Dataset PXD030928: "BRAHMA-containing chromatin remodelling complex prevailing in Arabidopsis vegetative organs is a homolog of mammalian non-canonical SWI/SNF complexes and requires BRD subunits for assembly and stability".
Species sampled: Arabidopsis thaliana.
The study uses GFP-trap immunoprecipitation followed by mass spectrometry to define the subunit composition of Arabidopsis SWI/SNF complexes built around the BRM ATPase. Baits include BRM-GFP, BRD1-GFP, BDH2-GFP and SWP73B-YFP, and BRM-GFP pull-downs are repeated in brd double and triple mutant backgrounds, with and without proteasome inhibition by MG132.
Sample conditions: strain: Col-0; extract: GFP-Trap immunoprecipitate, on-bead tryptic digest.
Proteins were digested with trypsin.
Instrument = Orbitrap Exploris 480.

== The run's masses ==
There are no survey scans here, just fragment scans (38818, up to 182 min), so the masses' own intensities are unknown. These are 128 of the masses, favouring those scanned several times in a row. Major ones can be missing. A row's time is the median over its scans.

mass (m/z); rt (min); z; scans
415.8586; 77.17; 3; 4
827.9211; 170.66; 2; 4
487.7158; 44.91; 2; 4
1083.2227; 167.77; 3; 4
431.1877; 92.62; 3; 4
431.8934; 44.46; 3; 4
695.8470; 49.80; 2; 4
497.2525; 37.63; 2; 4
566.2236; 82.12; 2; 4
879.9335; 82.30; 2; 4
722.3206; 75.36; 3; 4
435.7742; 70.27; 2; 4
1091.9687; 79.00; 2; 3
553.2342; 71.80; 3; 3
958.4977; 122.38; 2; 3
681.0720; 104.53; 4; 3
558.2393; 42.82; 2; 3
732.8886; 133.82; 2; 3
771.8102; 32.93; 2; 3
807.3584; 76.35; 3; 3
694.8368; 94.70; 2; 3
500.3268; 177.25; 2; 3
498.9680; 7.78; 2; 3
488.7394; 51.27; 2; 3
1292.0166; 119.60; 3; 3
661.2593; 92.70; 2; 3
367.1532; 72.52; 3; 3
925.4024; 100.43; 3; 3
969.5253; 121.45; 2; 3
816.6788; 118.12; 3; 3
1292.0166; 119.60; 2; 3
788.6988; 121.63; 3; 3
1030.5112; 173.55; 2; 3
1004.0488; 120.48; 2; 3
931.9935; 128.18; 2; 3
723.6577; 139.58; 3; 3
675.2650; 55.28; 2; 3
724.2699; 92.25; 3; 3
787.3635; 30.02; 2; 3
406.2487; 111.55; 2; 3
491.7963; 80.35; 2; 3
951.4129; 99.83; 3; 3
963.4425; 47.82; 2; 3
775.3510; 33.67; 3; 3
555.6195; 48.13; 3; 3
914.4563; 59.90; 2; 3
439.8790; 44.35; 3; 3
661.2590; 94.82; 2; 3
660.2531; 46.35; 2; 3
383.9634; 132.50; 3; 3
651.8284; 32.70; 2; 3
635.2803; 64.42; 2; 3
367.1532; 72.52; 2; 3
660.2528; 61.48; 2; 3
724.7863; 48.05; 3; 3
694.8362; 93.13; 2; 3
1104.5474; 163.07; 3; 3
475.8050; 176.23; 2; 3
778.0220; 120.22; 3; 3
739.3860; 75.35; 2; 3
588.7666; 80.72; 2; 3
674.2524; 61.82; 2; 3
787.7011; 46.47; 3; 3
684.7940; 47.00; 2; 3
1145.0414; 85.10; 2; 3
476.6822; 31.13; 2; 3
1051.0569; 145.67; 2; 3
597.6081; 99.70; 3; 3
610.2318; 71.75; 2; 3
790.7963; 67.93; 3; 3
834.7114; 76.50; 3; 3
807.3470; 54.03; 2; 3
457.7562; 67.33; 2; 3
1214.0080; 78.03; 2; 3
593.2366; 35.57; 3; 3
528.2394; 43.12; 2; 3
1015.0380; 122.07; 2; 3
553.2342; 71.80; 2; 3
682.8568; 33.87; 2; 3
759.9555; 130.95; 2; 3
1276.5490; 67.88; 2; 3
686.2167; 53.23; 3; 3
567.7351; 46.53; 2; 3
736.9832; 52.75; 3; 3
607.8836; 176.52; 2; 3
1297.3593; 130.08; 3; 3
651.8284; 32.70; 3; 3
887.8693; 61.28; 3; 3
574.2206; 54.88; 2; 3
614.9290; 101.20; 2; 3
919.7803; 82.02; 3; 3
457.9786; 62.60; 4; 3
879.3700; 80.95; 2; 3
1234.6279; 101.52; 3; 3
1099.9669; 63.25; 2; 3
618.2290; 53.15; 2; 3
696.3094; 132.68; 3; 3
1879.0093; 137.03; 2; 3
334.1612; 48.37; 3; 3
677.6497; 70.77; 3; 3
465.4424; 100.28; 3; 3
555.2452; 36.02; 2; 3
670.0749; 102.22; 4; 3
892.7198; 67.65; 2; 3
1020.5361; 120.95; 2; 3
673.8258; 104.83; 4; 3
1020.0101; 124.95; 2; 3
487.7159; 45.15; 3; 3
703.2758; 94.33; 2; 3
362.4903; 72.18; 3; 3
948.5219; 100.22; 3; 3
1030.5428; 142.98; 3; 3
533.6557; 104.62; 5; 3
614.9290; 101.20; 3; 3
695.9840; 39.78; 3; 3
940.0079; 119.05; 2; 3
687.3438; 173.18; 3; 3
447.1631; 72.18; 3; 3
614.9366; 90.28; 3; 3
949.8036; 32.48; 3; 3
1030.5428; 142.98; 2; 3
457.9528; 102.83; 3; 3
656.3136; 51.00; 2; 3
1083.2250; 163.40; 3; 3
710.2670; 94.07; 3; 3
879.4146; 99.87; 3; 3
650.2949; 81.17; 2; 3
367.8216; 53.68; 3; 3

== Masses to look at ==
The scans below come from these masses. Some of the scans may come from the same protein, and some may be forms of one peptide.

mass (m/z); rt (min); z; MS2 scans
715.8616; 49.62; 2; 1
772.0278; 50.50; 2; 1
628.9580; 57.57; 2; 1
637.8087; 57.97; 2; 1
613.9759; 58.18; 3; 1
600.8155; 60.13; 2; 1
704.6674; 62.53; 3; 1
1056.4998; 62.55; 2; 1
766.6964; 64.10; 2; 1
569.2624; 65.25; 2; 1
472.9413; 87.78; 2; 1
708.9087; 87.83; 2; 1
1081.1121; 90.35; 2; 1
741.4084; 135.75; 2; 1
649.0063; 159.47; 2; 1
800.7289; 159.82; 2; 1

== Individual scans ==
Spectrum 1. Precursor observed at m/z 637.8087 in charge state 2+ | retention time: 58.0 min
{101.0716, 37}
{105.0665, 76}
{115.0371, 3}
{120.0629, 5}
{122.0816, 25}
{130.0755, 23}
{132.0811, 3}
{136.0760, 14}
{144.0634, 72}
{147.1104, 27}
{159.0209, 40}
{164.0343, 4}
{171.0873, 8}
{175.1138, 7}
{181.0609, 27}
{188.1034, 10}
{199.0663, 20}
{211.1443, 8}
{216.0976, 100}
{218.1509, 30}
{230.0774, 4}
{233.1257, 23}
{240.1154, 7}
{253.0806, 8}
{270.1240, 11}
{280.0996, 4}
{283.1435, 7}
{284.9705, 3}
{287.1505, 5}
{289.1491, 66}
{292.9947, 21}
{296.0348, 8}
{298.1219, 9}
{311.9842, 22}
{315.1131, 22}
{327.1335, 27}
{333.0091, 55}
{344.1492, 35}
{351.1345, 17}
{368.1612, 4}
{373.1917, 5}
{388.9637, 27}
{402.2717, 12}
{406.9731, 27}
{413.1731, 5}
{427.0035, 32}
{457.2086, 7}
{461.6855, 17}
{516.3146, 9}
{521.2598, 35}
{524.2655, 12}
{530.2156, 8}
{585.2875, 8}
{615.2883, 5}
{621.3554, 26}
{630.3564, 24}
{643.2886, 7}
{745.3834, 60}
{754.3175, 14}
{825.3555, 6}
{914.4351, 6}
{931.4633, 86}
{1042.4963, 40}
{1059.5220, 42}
Ions assigned: y1 147.11, y2 218.15, y4 402.27, y5 516.31, y6 630.36, y7 745.38, y7^2 373.19, y8 931.46, y9 1059.52, b2 216.10, y8-NH3 914.44, y9-NH3 1042.50, y9-H2O^2 521.26, y10-H2O^2 585.29, b3-NH3 327.13, a2 188.10, immonium Q 101.07
Sequence: SQQWDNNIAAK
ID confidence: very high

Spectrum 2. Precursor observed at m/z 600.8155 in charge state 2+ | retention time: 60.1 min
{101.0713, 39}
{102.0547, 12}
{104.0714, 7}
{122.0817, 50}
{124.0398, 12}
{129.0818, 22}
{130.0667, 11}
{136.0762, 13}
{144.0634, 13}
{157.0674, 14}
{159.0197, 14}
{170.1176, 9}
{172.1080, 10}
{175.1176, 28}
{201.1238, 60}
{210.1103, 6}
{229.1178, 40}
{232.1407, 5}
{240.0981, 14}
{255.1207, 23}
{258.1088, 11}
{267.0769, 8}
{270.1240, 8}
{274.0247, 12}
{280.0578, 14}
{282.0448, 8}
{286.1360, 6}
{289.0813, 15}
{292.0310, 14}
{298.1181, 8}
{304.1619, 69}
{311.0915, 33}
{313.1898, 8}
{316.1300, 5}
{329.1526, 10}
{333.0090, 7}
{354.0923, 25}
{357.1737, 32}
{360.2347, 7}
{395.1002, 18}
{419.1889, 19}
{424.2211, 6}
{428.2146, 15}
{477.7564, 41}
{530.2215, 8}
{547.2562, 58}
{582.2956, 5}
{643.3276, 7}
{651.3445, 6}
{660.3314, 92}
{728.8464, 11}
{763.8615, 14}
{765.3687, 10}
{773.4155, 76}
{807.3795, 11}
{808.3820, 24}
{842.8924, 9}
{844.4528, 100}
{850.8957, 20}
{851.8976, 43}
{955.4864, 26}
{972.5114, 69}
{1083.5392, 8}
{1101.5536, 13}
Ions assigned: y1 175.12, y2 304.16, y3 419.19, y5 660.33, y6 773.42, y7 844.45, y8 972.51, y9 1101.55, b2 229.12, b3 357.17, b4 428.21, y4-NH3 530.22, y8-NH3 955.49, y8-H2O^2 477.76, y9-H2O 1083.54, a2 201.12, int EQ-H2O 240.10, int EQ 258.11, int QAL 313.19, immonium Q 101.07, immonium E 102.05
Sequence: VEQALLQDER
ID confidence: very high

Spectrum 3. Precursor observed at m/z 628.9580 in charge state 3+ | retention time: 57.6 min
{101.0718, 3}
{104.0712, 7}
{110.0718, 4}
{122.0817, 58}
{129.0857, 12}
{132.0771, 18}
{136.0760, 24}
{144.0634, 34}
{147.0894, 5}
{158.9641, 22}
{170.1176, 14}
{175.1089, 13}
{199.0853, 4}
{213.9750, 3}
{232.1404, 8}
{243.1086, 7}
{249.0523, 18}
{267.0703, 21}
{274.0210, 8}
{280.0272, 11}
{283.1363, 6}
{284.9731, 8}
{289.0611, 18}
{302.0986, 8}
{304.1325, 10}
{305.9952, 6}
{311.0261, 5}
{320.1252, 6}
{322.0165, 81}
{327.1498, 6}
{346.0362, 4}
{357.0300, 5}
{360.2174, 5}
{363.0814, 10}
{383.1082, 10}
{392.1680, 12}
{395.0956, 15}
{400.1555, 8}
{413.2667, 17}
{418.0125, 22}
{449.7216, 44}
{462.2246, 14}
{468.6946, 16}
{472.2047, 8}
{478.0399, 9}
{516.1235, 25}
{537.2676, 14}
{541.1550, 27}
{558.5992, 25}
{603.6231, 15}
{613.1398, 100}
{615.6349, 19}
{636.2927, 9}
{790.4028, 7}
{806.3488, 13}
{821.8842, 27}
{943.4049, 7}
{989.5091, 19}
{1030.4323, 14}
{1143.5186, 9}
Ions assigned: y2 232.14, y7 806.35, y8 943.40, y8^2 472.20, y9 1030.43, y10 1143.52, y11^2 636.29, y15^2 821.88, b2 243.11, immonium Q 101.07, immonium H 110.07
Sequence: NQGSNIQLSHEMGEQGR
ID confidence: high

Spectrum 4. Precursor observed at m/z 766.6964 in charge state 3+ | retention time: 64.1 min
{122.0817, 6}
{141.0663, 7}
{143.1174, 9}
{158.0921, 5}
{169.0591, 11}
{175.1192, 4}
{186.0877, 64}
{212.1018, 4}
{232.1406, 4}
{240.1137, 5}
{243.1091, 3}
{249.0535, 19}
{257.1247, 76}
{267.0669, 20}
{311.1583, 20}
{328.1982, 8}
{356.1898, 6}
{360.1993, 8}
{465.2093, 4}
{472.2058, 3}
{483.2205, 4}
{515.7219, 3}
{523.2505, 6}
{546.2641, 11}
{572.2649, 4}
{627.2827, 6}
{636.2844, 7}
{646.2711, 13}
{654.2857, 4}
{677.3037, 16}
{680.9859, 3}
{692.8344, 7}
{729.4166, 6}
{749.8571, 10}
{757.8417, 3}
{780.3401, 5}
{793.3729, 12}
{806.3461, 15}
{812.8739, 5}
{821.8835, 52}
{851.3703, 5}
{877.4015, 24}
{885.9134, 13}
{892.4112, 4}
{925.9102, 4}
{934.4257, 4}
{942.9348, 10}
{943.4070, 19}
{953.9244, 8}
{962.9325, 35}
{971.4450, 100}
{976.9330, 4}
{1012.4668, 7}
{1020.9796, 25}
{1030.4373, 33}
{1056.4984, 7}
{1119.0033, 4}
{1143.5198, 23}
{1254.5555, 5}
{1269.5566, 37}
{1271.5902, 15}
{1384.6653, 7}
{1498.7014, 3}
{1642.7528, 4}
Ions assigned: y1 175.12, y2 232.14, y3 360.20, y5 546.26, y6 677.30, y7 806.35, y8 943.41, y8^2 472.21, y9 1030.44, y9^2 515.72, y10 1143.52, y10^2 572.26, y11 1271.59, y12 1384.67, y12^2 692.83, y13 1498.70, y13^2 749.86, y14^2 793.37, y15 1642.75, y15^2 821.88, y16^2 885.91, y17^2 942.93, y18^2 971.45, y19^2 1020.98, y19^3 680.99, y20^2 1056.50, b2 186.09, b3 257.12, b4 356.19, y11-NH3 1254.56, y11-H2O^2 627.28, y15-H2O^2 812.87, y16-NH3^2 877.40, y17-NH3^2 934.43, y18-NH3^2 962.93, y19-NH3^2 1012.47, b2-NH3 169.06, a2 158.09, a4 328.20, int NQ 243.11
Sequence: ANAVGNQGSNIQLSHEMGEQGR via the M+1 peak
ID confidence: very high

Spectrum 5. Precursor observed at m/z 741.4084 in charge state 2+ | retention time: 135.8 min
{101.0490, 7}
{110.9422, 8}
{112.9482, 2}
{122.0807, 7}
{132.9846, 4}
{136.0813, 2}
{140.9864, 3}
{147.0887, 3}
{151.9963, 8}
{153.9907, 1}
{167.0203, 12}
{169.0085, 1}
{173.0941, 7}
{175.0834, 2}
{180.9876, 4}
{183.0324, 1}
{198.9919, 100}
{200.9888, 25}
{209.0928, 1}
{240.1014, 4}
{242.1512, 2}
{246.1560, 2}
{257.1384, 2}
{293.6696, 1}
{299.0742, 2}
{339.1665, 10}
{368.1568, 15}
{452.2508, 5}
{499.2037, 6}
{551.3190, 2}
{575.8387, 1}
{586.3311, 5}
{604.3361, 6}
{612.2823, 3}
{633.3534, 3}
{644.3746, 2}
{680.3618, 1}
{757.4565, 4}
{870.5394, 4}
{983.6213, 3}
Ions assigned: y5 644.37, y6 757.46, y7 870.54, y8 983.62, b2 240.10, b3 368.16, b4 499.20, b5 612.28
Sequence: [-17.0265]-QQQMLLLQQLQK
ID confidence: high

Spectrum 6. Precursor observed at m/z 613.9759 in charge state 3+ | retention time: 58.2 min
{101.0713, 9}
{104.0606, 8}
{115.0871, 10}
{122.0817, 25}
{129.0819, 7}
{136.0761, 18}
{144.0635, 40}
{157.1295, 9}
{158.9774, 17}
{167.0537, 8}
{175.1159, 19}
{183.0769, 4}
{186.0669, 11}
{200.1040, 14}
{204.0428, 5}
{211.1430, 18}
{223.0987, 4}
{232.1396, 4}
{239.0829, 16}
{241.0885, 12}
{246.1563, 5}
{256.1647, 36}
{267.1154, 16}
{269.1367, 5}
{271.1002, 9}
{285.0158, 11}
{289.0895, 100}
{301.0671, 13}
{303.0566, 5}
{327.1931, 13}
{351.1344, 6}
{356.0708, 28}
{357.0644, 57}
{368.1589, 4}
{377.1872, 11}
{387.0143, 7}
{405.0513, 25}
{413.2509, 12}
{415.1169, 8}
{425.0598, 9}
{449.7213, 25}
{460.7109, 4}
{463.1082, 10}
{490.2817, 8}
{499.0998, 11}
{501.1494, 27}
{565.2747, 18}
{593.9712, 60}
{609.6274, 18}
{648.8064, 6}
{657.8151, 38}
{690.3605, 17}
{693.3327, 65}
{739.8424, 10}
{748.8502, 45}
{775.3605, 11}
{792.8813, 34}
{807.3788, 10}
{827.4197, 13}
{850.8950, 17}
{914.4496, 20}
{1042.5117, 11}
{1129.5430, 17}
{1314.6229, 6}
Ions assigned: y2 246.16, y4 490.28, y6 690.36, y7 827.42, y8 914.45, y9 1042.51, y10 1129.54, y10^2 565.27, y12 1314.62, y12^2 657.82, y13^2 693.33, y15^2 792.88, b3 256.16, y12-H2O^2 648.81, y14-NH3^2 748.85, a2 115.09, immonium Q 101.07
Sequence: AALAQAGQSQSHAEIMAR
ID confidence: very high

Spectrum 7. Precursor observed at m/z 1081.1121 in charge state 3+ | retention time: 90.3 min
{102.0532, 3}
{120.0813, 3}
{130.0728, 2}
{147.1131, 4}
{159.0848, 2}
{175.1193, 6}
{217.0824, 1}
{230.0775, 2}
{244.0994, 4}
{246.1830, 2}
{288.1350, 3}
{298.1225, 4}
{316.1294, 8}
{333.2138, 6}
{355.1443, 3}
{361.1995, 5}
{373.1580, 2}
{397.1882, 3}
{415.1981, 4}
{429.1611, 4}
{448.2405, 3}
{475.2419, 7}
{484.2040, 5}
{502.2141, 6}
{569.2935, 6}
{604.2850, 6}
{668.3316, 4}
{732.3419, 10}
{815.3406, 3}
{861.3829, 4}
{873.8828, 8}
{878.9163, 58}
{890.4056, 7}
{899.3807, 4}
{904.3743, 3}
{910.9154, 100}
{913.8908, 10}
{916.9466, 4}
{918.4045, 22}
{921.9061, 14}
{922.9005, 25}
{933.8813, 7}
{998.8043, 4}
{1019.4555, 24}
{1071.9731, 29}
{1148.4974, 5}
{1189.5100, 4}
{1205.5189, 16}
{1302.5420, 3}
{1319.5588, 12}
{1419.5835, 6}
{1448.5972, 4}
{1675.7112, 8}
Ions assigned: y1 175.12, y2 361.20, y3 475.24, y4 604.29, y5 732.34, y6 861.38, y7 918.40, y8 1019.46, y9 1148.50, y10 1205.52, y11 1319.56, y12 1448.60, b4 502.21, b7 815.34, b12 1419.58, y11-NH3 1302.54, b4-H2O 484.20, a1 102.05, a2 217.08, int PSED 429.16, immonium F 120.08
Sequence: EDKEPSEDFLNDEENENGETGEQENWR via the M+2 peak
ID confidence: very high

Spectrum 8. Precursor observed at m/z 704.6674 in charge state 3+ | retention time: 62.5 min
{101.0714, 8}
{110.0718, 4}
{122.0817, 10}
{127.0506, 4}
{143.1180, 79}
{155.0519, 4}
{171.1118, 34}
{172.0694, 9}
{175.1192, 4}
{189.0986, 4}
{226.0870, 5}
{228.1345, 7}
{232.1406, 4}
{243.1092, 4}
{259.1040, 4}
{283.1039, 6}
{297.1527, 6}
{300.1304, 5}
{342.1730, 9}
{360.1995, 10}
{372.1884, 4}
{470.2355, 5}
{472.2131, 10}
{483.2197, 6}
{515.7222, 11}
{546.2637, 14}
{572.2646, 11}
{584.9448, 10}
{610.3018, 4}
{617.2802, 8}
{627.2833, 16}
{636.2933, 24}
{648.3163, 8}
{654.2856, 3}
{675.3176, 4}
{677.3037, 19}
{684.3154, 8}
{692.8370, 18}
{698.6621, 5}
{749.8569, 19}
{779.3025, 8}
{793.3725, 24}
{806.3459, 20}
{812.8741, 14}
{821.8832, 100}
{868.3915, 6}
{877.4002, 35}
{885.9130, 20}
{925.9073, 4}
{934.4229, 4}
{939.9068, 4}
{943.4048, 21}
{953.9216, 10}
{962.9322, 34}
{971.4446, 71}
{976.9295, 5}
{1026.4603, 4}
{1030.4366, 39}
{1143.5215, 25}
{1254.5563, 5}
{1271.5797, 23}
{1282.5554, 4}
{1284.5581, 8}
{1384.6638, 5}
Against scan 3, this peptide measures about 227.13 Da heavier. Shared peaks include that scan's y2, y7, y8, y9, y10, y11^2 and y15^2. Shifted by that mass: that scan's b2 to 470.24 (b5 here).
Ions assigned: y1 175.12, y2 232.14, y3 360.20, y5 546.26, y6 677.30, y7 806.35, y8 943.40, y9 1030.44, y9^2 515.72, y10 1143.52, y10^2 572.26, y11 1271.58, y11^2 636.29, y12 1384.66, y12^2 692.84, y13^2 749.86, y14^2 793.37, y15^2 821.88, y16^2 885.91, y18^2 971.44, b2 171.11, b3 228.13, b4 342.17, b5 470.24, y11-NH3 1254.56, y11-H2O^2 627.28, y12-NH3^2 684.32, y15-H2O^2 812.87, y16-NH3^2 877.40, y17-NH3^2 934.42, y18-NH3^2 962.93, b17-NH3^2 868.39, a2 143.12, prec-H2O^3 698.66, int NQ 243.11, int GSN 259.10, int GNQ 300.13, int GSNI 372.19, immonium Q 101.07, immonium H 110.07
Sequence: AVGNQGSNIQLSHEMGEQGR
ID confidence: very high

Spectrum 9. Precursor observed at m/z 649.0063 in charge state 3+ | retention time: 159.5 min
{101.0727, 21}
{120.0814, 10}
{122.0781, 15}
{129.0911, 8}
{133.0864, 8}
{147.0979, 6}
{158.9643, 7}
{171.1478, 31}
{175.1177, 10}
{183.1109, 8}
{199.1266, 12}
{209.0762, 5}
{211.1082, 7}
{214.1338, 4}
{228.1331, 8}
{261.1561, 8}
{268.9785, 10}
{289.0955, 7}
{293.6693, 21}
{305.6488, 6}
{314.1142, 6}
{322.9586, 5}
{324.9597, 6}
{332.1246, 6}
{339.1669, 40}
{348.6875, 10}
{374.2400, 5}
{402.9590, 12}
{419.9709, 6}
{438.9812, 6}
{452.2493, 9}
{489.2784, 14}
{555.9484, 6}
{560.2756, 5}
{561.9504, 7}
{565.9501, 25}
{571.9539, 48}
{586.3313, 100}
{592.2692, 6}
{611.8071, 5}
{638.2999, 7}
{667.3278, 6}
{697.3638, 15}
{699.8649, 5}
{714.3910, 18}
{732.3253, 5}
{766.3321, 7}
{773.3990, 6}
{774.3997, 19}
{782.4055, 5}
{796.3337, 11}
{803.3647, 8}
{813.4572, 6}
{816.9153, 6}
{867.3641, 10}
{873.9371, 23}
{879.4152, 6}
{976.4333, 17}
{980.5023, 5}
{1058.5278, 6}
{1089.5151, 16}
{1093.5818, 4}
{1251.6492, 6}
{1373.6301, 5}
Ions assigned: nothing assigned
Sequence: unidentified

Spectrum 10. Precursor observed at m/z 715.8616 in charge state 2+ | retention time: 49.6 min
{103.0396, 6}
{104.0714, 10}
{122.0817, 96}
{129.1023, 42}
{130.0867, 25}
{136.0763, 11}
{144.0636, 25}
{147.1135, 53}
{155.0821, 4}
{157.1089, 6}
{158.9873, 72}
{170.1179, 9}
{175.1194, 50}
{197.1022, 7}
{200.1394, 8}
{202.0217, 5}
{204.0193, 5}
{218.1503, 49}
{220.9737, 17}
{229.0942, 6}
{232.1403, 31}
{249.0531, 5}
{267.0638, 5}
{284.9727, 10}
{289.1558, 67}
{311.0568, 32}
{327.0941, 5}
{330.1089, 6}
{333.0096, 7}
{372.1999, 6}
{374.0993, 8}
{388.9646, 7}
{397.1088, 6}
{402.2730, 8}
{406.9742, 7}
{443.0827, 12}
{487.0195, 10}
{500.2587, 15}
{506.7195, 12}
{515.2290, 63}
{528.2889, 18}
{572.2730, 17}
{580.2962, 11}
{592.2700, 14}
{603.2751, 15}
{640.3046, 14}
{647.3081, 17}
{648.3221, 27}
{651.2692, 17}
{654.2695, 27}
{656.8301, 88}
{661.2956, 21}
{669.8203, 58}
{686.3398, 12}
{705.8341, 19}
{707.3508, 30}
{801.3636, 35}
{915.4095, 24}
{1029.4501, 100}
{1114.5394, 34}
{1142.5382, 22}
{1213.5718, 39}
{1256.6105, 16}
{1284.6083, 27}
Against scan 1, the neutral mass is about 156.11 Da heavier. Recurring here: scan 1's y1, y2 and y4. Moved by the same mass: scan 1's b2 to 372.20 (b3 here).
Ions assigned: y1 147.11, y2 218.15, y4 402.27, b3 372.20, b4 500.26, b5 686.34, b6 801.36, b7 915.41, b8 1029.45, b8^2 515.23, b9 1142.54, b10 1213.57, b11 1284.61, y1-H2O 129.10, y1-NH3 130.09, y2-H2O 200.14, y11-H2O 1256.61, b8-NH3^2 506.72, a9 1114.54, prec-NH3^2 707.35
Sequence: RSQQWDNNIAAK
ID confidence: very high

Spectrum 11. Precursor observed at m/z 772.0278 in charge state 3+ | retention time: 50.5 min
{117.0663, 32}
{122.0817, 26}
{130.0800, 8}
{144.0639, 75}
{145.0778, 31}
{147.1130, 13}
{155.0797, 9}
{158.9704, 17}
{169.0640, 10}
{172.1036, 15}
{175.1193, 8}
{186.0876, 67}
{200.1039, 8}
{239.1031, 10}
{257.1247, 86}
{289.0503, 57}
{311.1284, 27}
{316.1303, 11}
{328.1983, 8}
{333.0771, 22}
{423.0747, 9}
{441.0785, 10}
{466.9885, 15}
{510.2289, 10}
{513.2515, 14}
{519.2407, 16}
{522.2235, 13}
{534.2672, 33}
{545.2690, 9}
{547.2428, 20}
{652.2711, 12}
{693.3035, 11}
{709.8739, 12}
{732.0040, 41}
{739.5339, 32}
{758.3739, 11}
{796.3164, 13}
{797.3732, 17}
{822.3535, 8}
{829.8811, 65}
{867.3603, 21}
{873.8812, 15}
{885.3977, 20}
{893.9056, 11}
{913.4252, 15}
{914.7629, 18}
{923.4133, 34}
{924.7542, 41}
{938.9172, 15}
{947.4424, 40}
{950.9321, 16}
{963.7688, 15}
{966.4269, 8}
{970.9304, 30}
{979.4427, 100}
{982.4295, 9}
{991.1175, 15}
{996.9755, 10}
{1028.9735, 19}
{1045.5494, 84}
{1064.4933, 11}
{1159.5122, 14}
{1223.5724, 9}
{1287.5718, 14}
Ions assigned: y1 175.12, y6 693.30, y7 822.35, y10 1159.51, y11 1287.57, y15^2 829.88, y16^2 893.91, y17^2 950.93, y18^2 979.44, y19^2 1028.97, y20^2 1064.49, b2 186.09, b3 257.12, b10 913.43, y9-CH4SO 982.43, y11-CH4SO 1223.57, y16-NH3^2 885.40, y18-CH4SO^2 947.44, y18-NH3^2 970.93, y19-CH4SO^2 996.98, b2-NH3 169.06, b6-NH3 510.23
Sequence: ANAVGNQGSNIQLSHEM[+15.9949]GEQGR via the M+1 peak
ID confidence: very high

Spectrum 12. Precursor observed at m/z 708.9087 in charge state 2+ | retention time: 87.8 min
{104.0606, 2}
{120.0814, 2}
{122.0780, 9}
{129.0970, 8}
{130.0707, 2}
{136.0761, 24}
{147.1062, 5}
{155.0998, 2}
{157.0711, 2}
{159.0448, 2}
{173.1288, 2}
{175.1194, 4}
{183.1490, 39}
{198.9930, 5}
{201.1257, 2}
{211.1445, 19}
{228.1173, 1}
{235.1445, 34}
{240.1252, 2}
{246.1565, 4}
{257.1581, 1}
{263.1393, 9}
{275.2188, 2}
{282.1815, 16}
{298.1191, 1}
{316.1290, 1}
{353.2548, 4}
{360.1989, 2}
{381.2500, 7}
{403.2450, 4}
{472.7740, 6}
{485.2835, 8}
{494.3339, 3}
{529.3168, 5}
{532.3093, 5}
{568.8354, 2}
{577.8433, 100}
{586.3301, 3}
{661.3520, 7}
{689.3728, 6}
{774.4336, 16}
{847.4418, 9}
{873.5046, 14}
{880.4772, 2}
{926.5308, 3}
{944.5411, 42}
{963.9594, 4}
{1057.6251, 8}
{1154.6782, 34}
Ions assigned: y4 532.31, y5 661.35, y6 774.43, y7 873.50, y8 944.54, y8^2 472.77, y9 1057.63, y9^2 529.32, y10 1154.68, y10^2 577.84, b2 263.14, y8-H2O 926.53, y10-H2O^2 568.84, a2 235.14, int PI-CO 183.15, int PI 211.14, int PIA 282.18, int VPIA 381.25, int PIAVL 494.33, immonium Y 136.08
Sequence: YVPIAVLEEQKK
ID confidence: very high

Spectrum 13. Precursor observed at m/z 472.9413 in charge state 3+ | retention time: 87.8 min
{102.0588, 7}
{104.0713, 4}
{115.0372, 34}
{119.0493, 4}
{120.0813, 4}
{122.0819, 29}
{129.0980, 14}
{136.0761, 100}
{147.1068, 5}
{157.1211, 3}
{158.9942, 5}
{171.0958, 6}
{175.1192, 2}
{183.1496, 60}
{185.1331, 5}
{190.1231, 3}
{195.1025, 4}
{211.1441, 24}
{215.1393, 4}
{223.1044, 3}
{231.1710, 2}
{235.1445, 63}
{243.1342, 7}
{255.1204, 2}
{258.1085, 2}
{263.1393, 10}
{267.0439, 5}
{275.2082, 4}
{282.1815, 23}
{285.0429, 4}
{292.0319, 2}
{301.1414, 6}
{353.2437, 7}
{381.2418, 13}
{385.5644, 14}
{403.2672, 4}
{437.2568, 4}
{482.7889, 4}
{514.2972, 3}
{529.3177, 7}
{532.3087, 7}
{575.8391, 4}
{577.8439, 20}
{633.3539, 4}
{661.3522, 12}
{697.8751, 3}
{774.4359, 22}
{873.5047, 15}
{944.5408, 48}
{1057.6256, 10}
Same neutral mass as scan 12, in a different charge state and at about the same time. The peaks in common include that scan's y4, y5, y6, y7, y8, y9, y9^2 and y10^2.
Ions assigned: y2 275.21, y3 403.27, y4 532.31, y5 661.35, y6 774.44, y7 873.50, y7^2 437.26, y8 944.54, y9 1057.63, y9^2 529.32, y10^2 577.84, y10^3 385.56, b2 263.14, y4-H2O 514.30, a2 235.14, int PI-CO 183.15, int PI 211.14, int LE-CO 215.14, int LE 243.13, int EQ 258.11, int PIA 282.18, immonium Y 136.08
Sequence: YVPIAVLEEQKK
ID confidence: very high

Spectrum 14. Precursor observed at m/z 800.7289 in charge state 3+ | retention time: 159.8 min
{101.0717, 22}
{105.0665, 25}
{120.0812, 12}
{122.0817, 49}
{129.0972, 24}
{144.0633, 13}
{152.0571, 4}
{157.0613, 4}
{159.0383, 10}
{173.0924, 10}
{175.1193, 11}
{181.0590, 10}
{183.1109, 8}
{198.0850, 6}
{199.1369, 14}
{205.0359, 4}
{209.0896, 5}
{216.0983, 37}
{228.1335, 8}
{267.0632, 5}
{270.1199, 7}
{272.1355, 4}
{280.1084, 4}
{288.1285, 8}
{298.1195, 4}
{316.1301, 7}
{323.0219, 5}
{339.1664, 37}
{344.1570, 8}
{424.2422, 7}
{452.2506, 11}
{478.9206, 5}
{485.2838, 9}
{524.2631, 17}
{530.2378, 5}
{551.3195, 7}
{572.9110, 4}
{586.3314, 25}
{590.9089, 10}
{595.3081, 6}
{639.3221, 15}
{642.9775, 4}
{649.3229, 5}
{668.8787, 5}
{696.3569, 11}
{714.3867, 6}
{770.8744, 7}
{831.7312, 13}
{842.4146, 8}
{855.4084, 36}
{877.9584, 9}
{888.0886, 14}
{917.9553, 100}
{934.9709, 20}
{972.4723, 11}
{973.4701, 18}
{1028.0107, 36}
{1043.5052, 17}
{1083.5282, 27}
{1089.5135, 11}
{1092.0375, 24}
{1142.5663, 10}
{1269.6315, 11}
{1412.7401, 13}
Ions assigned: y4 524.26, y5 595.31, y6 696.36, y8 972.47, y9 1043.51, y10 1142.57, y13 1412.74, y17^2 934.97, y18^2 1028.01, y19^2 1092.04, b2 216.10, b3 344.16, b4 530.24, y19-NH3^2 1083.53, b2-H2O 198.09, immonium Q 101.07, immonium F 120.08, y8+i 973.47
Sequence: SQQWDNNIAAKVAEFTATFEK via the M+2 peak
ID confidence: very high

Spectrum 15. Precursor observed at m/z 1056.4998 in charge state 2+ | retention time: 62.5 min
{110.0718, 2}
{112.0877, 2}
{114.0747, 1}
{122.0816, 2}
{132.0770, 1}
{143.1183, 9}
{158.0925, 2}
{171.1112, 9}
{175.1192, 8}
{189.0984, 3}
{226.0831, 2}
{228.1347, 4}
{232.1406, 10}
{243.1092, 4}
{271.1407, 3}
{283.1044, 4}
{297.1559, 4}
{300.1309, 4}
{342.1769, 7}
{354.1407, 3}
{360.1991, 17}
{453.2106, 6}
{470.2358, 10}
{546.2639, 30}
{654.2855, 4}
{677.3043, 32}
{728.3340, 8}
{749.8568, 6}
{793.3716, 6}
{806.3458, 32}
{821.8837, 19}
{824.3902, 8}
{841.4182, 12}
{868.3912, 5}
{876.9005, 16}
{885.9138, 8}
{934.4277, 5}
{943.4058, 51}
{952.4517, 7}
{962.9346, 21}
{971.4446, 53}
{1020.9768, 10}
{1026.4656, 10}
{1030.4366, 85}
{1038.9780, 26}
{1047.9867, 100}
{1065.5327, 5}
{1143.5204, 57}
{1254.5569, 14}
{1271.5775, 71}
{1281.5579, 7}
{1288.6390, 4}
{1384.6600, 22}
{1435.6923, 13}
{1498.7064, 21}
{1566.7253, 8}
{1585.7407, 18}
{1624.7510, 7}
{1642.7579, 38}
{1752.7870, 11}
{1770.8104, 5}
The same neutral mass as scan 8, in a different charge state and at about the same time. The peaks in common include scan 8's y10, y11, y12, y13^2, y14^2, y15^2, y16^2 and y18^2.
Ions assigned: y1 175.12, y2 232.14, y3 360.20, y5 546.26, y6 677.30, y7 806.35, y8 943.41, y9 1030.44, y10 1143.52, y11 1271.58, y12 1384.66, y13 1498.71, y13^2 749.86, y14 1585.74, y14^2 793.37, y15 1642.76, y15^2 821.88, y16 1770.81, y16^2 885.91, y18^2 971.44, y19^2 1020.98, b2 171.11, b3 228.13, b4 342.18, b5 470.24, b8 728.33, b9 841.42, b14 1435.69, b15 1566.73, b17 1752.79, b17^2 876.90, y1-NH3 158.09, y11-NH3 1254.56, y15-H2O 1624.75, y17-NH3^2 934.43, y18-NH3^2 962.93, b5-NH3 453.21, b9-NH3 824.39, b10-NH3 952.45, b11-NH3 1065.53, b13-H2O 1288.64, b17-NH3^2 868.39, a2 143.12, prec-NH3^2 1047.99, int NQ 243.11, int VGN 271.14, int GNQ 300.13, int SHE 354.14, immonium H 110.07, immonium R-NH3 112.09
Sequence: AVGNQGSNIQLSHEMGEQGR
ID confidence: very high

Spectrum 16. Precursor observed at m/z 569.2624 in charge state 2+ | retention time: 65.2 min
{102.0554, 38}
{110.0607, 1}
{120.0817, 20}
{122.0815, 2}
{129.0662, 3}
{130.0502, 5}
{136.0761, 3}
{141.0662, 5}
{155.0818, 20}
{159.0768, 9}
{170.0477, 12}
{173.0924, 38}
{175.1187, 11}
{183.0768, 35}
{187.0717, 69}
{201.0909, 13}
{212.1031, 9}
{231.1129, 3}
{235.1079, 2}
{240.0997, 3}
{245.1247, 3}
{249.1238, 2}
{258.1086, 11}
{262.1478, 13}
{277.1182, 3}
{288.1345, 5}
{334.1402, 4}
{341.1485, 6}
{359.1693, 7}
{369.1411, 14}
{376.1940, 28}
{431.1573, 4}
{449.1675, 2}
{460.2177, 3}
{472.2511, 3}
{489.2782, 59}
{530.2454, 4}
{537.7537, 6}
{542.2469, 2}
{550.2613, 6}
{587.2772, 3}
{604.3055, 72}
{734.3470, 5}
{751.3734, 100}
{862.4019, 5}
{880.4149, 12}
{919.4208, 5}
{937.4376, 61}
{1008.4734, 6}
Ions assigned: y1 175.12, y2 262.15, y3 376.19, y4 489.28, y5 604.31, y6 751.37, y7 880.41, y8 937.44, y9 1008.47, b3 258.11, y2-NH3 245.12, y3-NH3 359.17, y4-NH3 472.25, y5-NH3 587.28, y6-NH3 734.35, y7-H2O 862.40, y8-H2O 919.42, y8-H2O^2 460.22, b2-H2O 183.08, b3-H2O 240.10, b4-H2O 369.14, a1 102.06, a2 173.09, int AG 129.07, int GE-CO 159.08, int GE 187.07, int EF-CO 249.12, int EF 277.12, int GEF 334.14, int GEFD 449.17, immonium F 120.08
Sequence: EAGEFDLNSR
ID confidence: very high

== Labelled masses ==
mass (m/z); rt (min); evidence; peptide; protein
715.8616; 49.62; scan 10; RSQQWDNNIAAK; Glutamine-rich protein (Q9LF51)
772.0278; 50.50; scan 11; ANAVGNQGSNIQLSHEM[+15.9949]GEQGR via the M+1 peak; Glutamine-rich protein (Q9LF51)
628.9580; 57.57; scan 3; NQGSNIQLSHEMGEQGR; Glutamine-rich protein (Q9LF51)
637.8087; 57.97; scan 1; SQQWDNNIAAK; Glutamine-rich protein (Q9LF51)
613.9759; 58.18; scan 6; AALAQAGQSQSHAEIMAR; Glutamine-rich protein (Q9LF51)
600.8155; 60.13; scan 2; VEQALLQDER; Glutamine-rich protein (Q9LF51)
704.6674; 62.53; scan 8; AVGNQGSNIQLSHEMGEQGR; Glutamine-rich protein (Q9LF51)
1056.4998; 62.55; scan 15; AVGNQGSNIQLSHEMGEQGR; Glutamine-rich protein (Q9LF51)
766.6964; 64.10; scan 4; ANAVGNQGSNIQLSHEMGEQGR via the M+1 peak; Glutamine-rich protein (Q9LF51)
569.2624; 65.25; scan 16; EAGEFDLNSR; Glutamine-rich protein (Q9LF51)
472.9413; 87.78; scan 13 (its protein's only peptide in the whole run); YVPIAVLEEQKK; Golgin family A protein (A0A5S9XV91) (rests on one peptide)
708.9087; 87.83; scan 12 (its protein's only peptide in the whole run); YVPIAVLEEQKK; Golgin family A protein (A0A5S9XV91) (rests on one peptide)
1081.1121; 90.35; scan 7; EDKEPSEDFLNDEENENGETGEQENWR via the M+2 peak; Glutamine-rich protein (Q9LF51)
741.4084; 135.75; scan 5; [-17.0265]-QQQMLLLQQLQK; Glutamine-rich protein (Q9LF51)
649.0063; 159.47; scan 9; not assigned; -
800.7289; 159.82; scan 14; SQQWDNNIAAKVAEFTATFEK via the M+2 peak; Glutamine-rich protein (Q9LF51)

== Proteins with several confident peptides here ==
- Scans 1, 2, 3, 4, 5, 6, 7, 8, 10, 11, 14, 15 and 16: 11 peptides of Glutamine-rich protein (At5g17510, Q9LF51). These scans cover residues 35-46, 190-211, 236-245, 272-289, 294-315 and 333-369 of its 369 residues.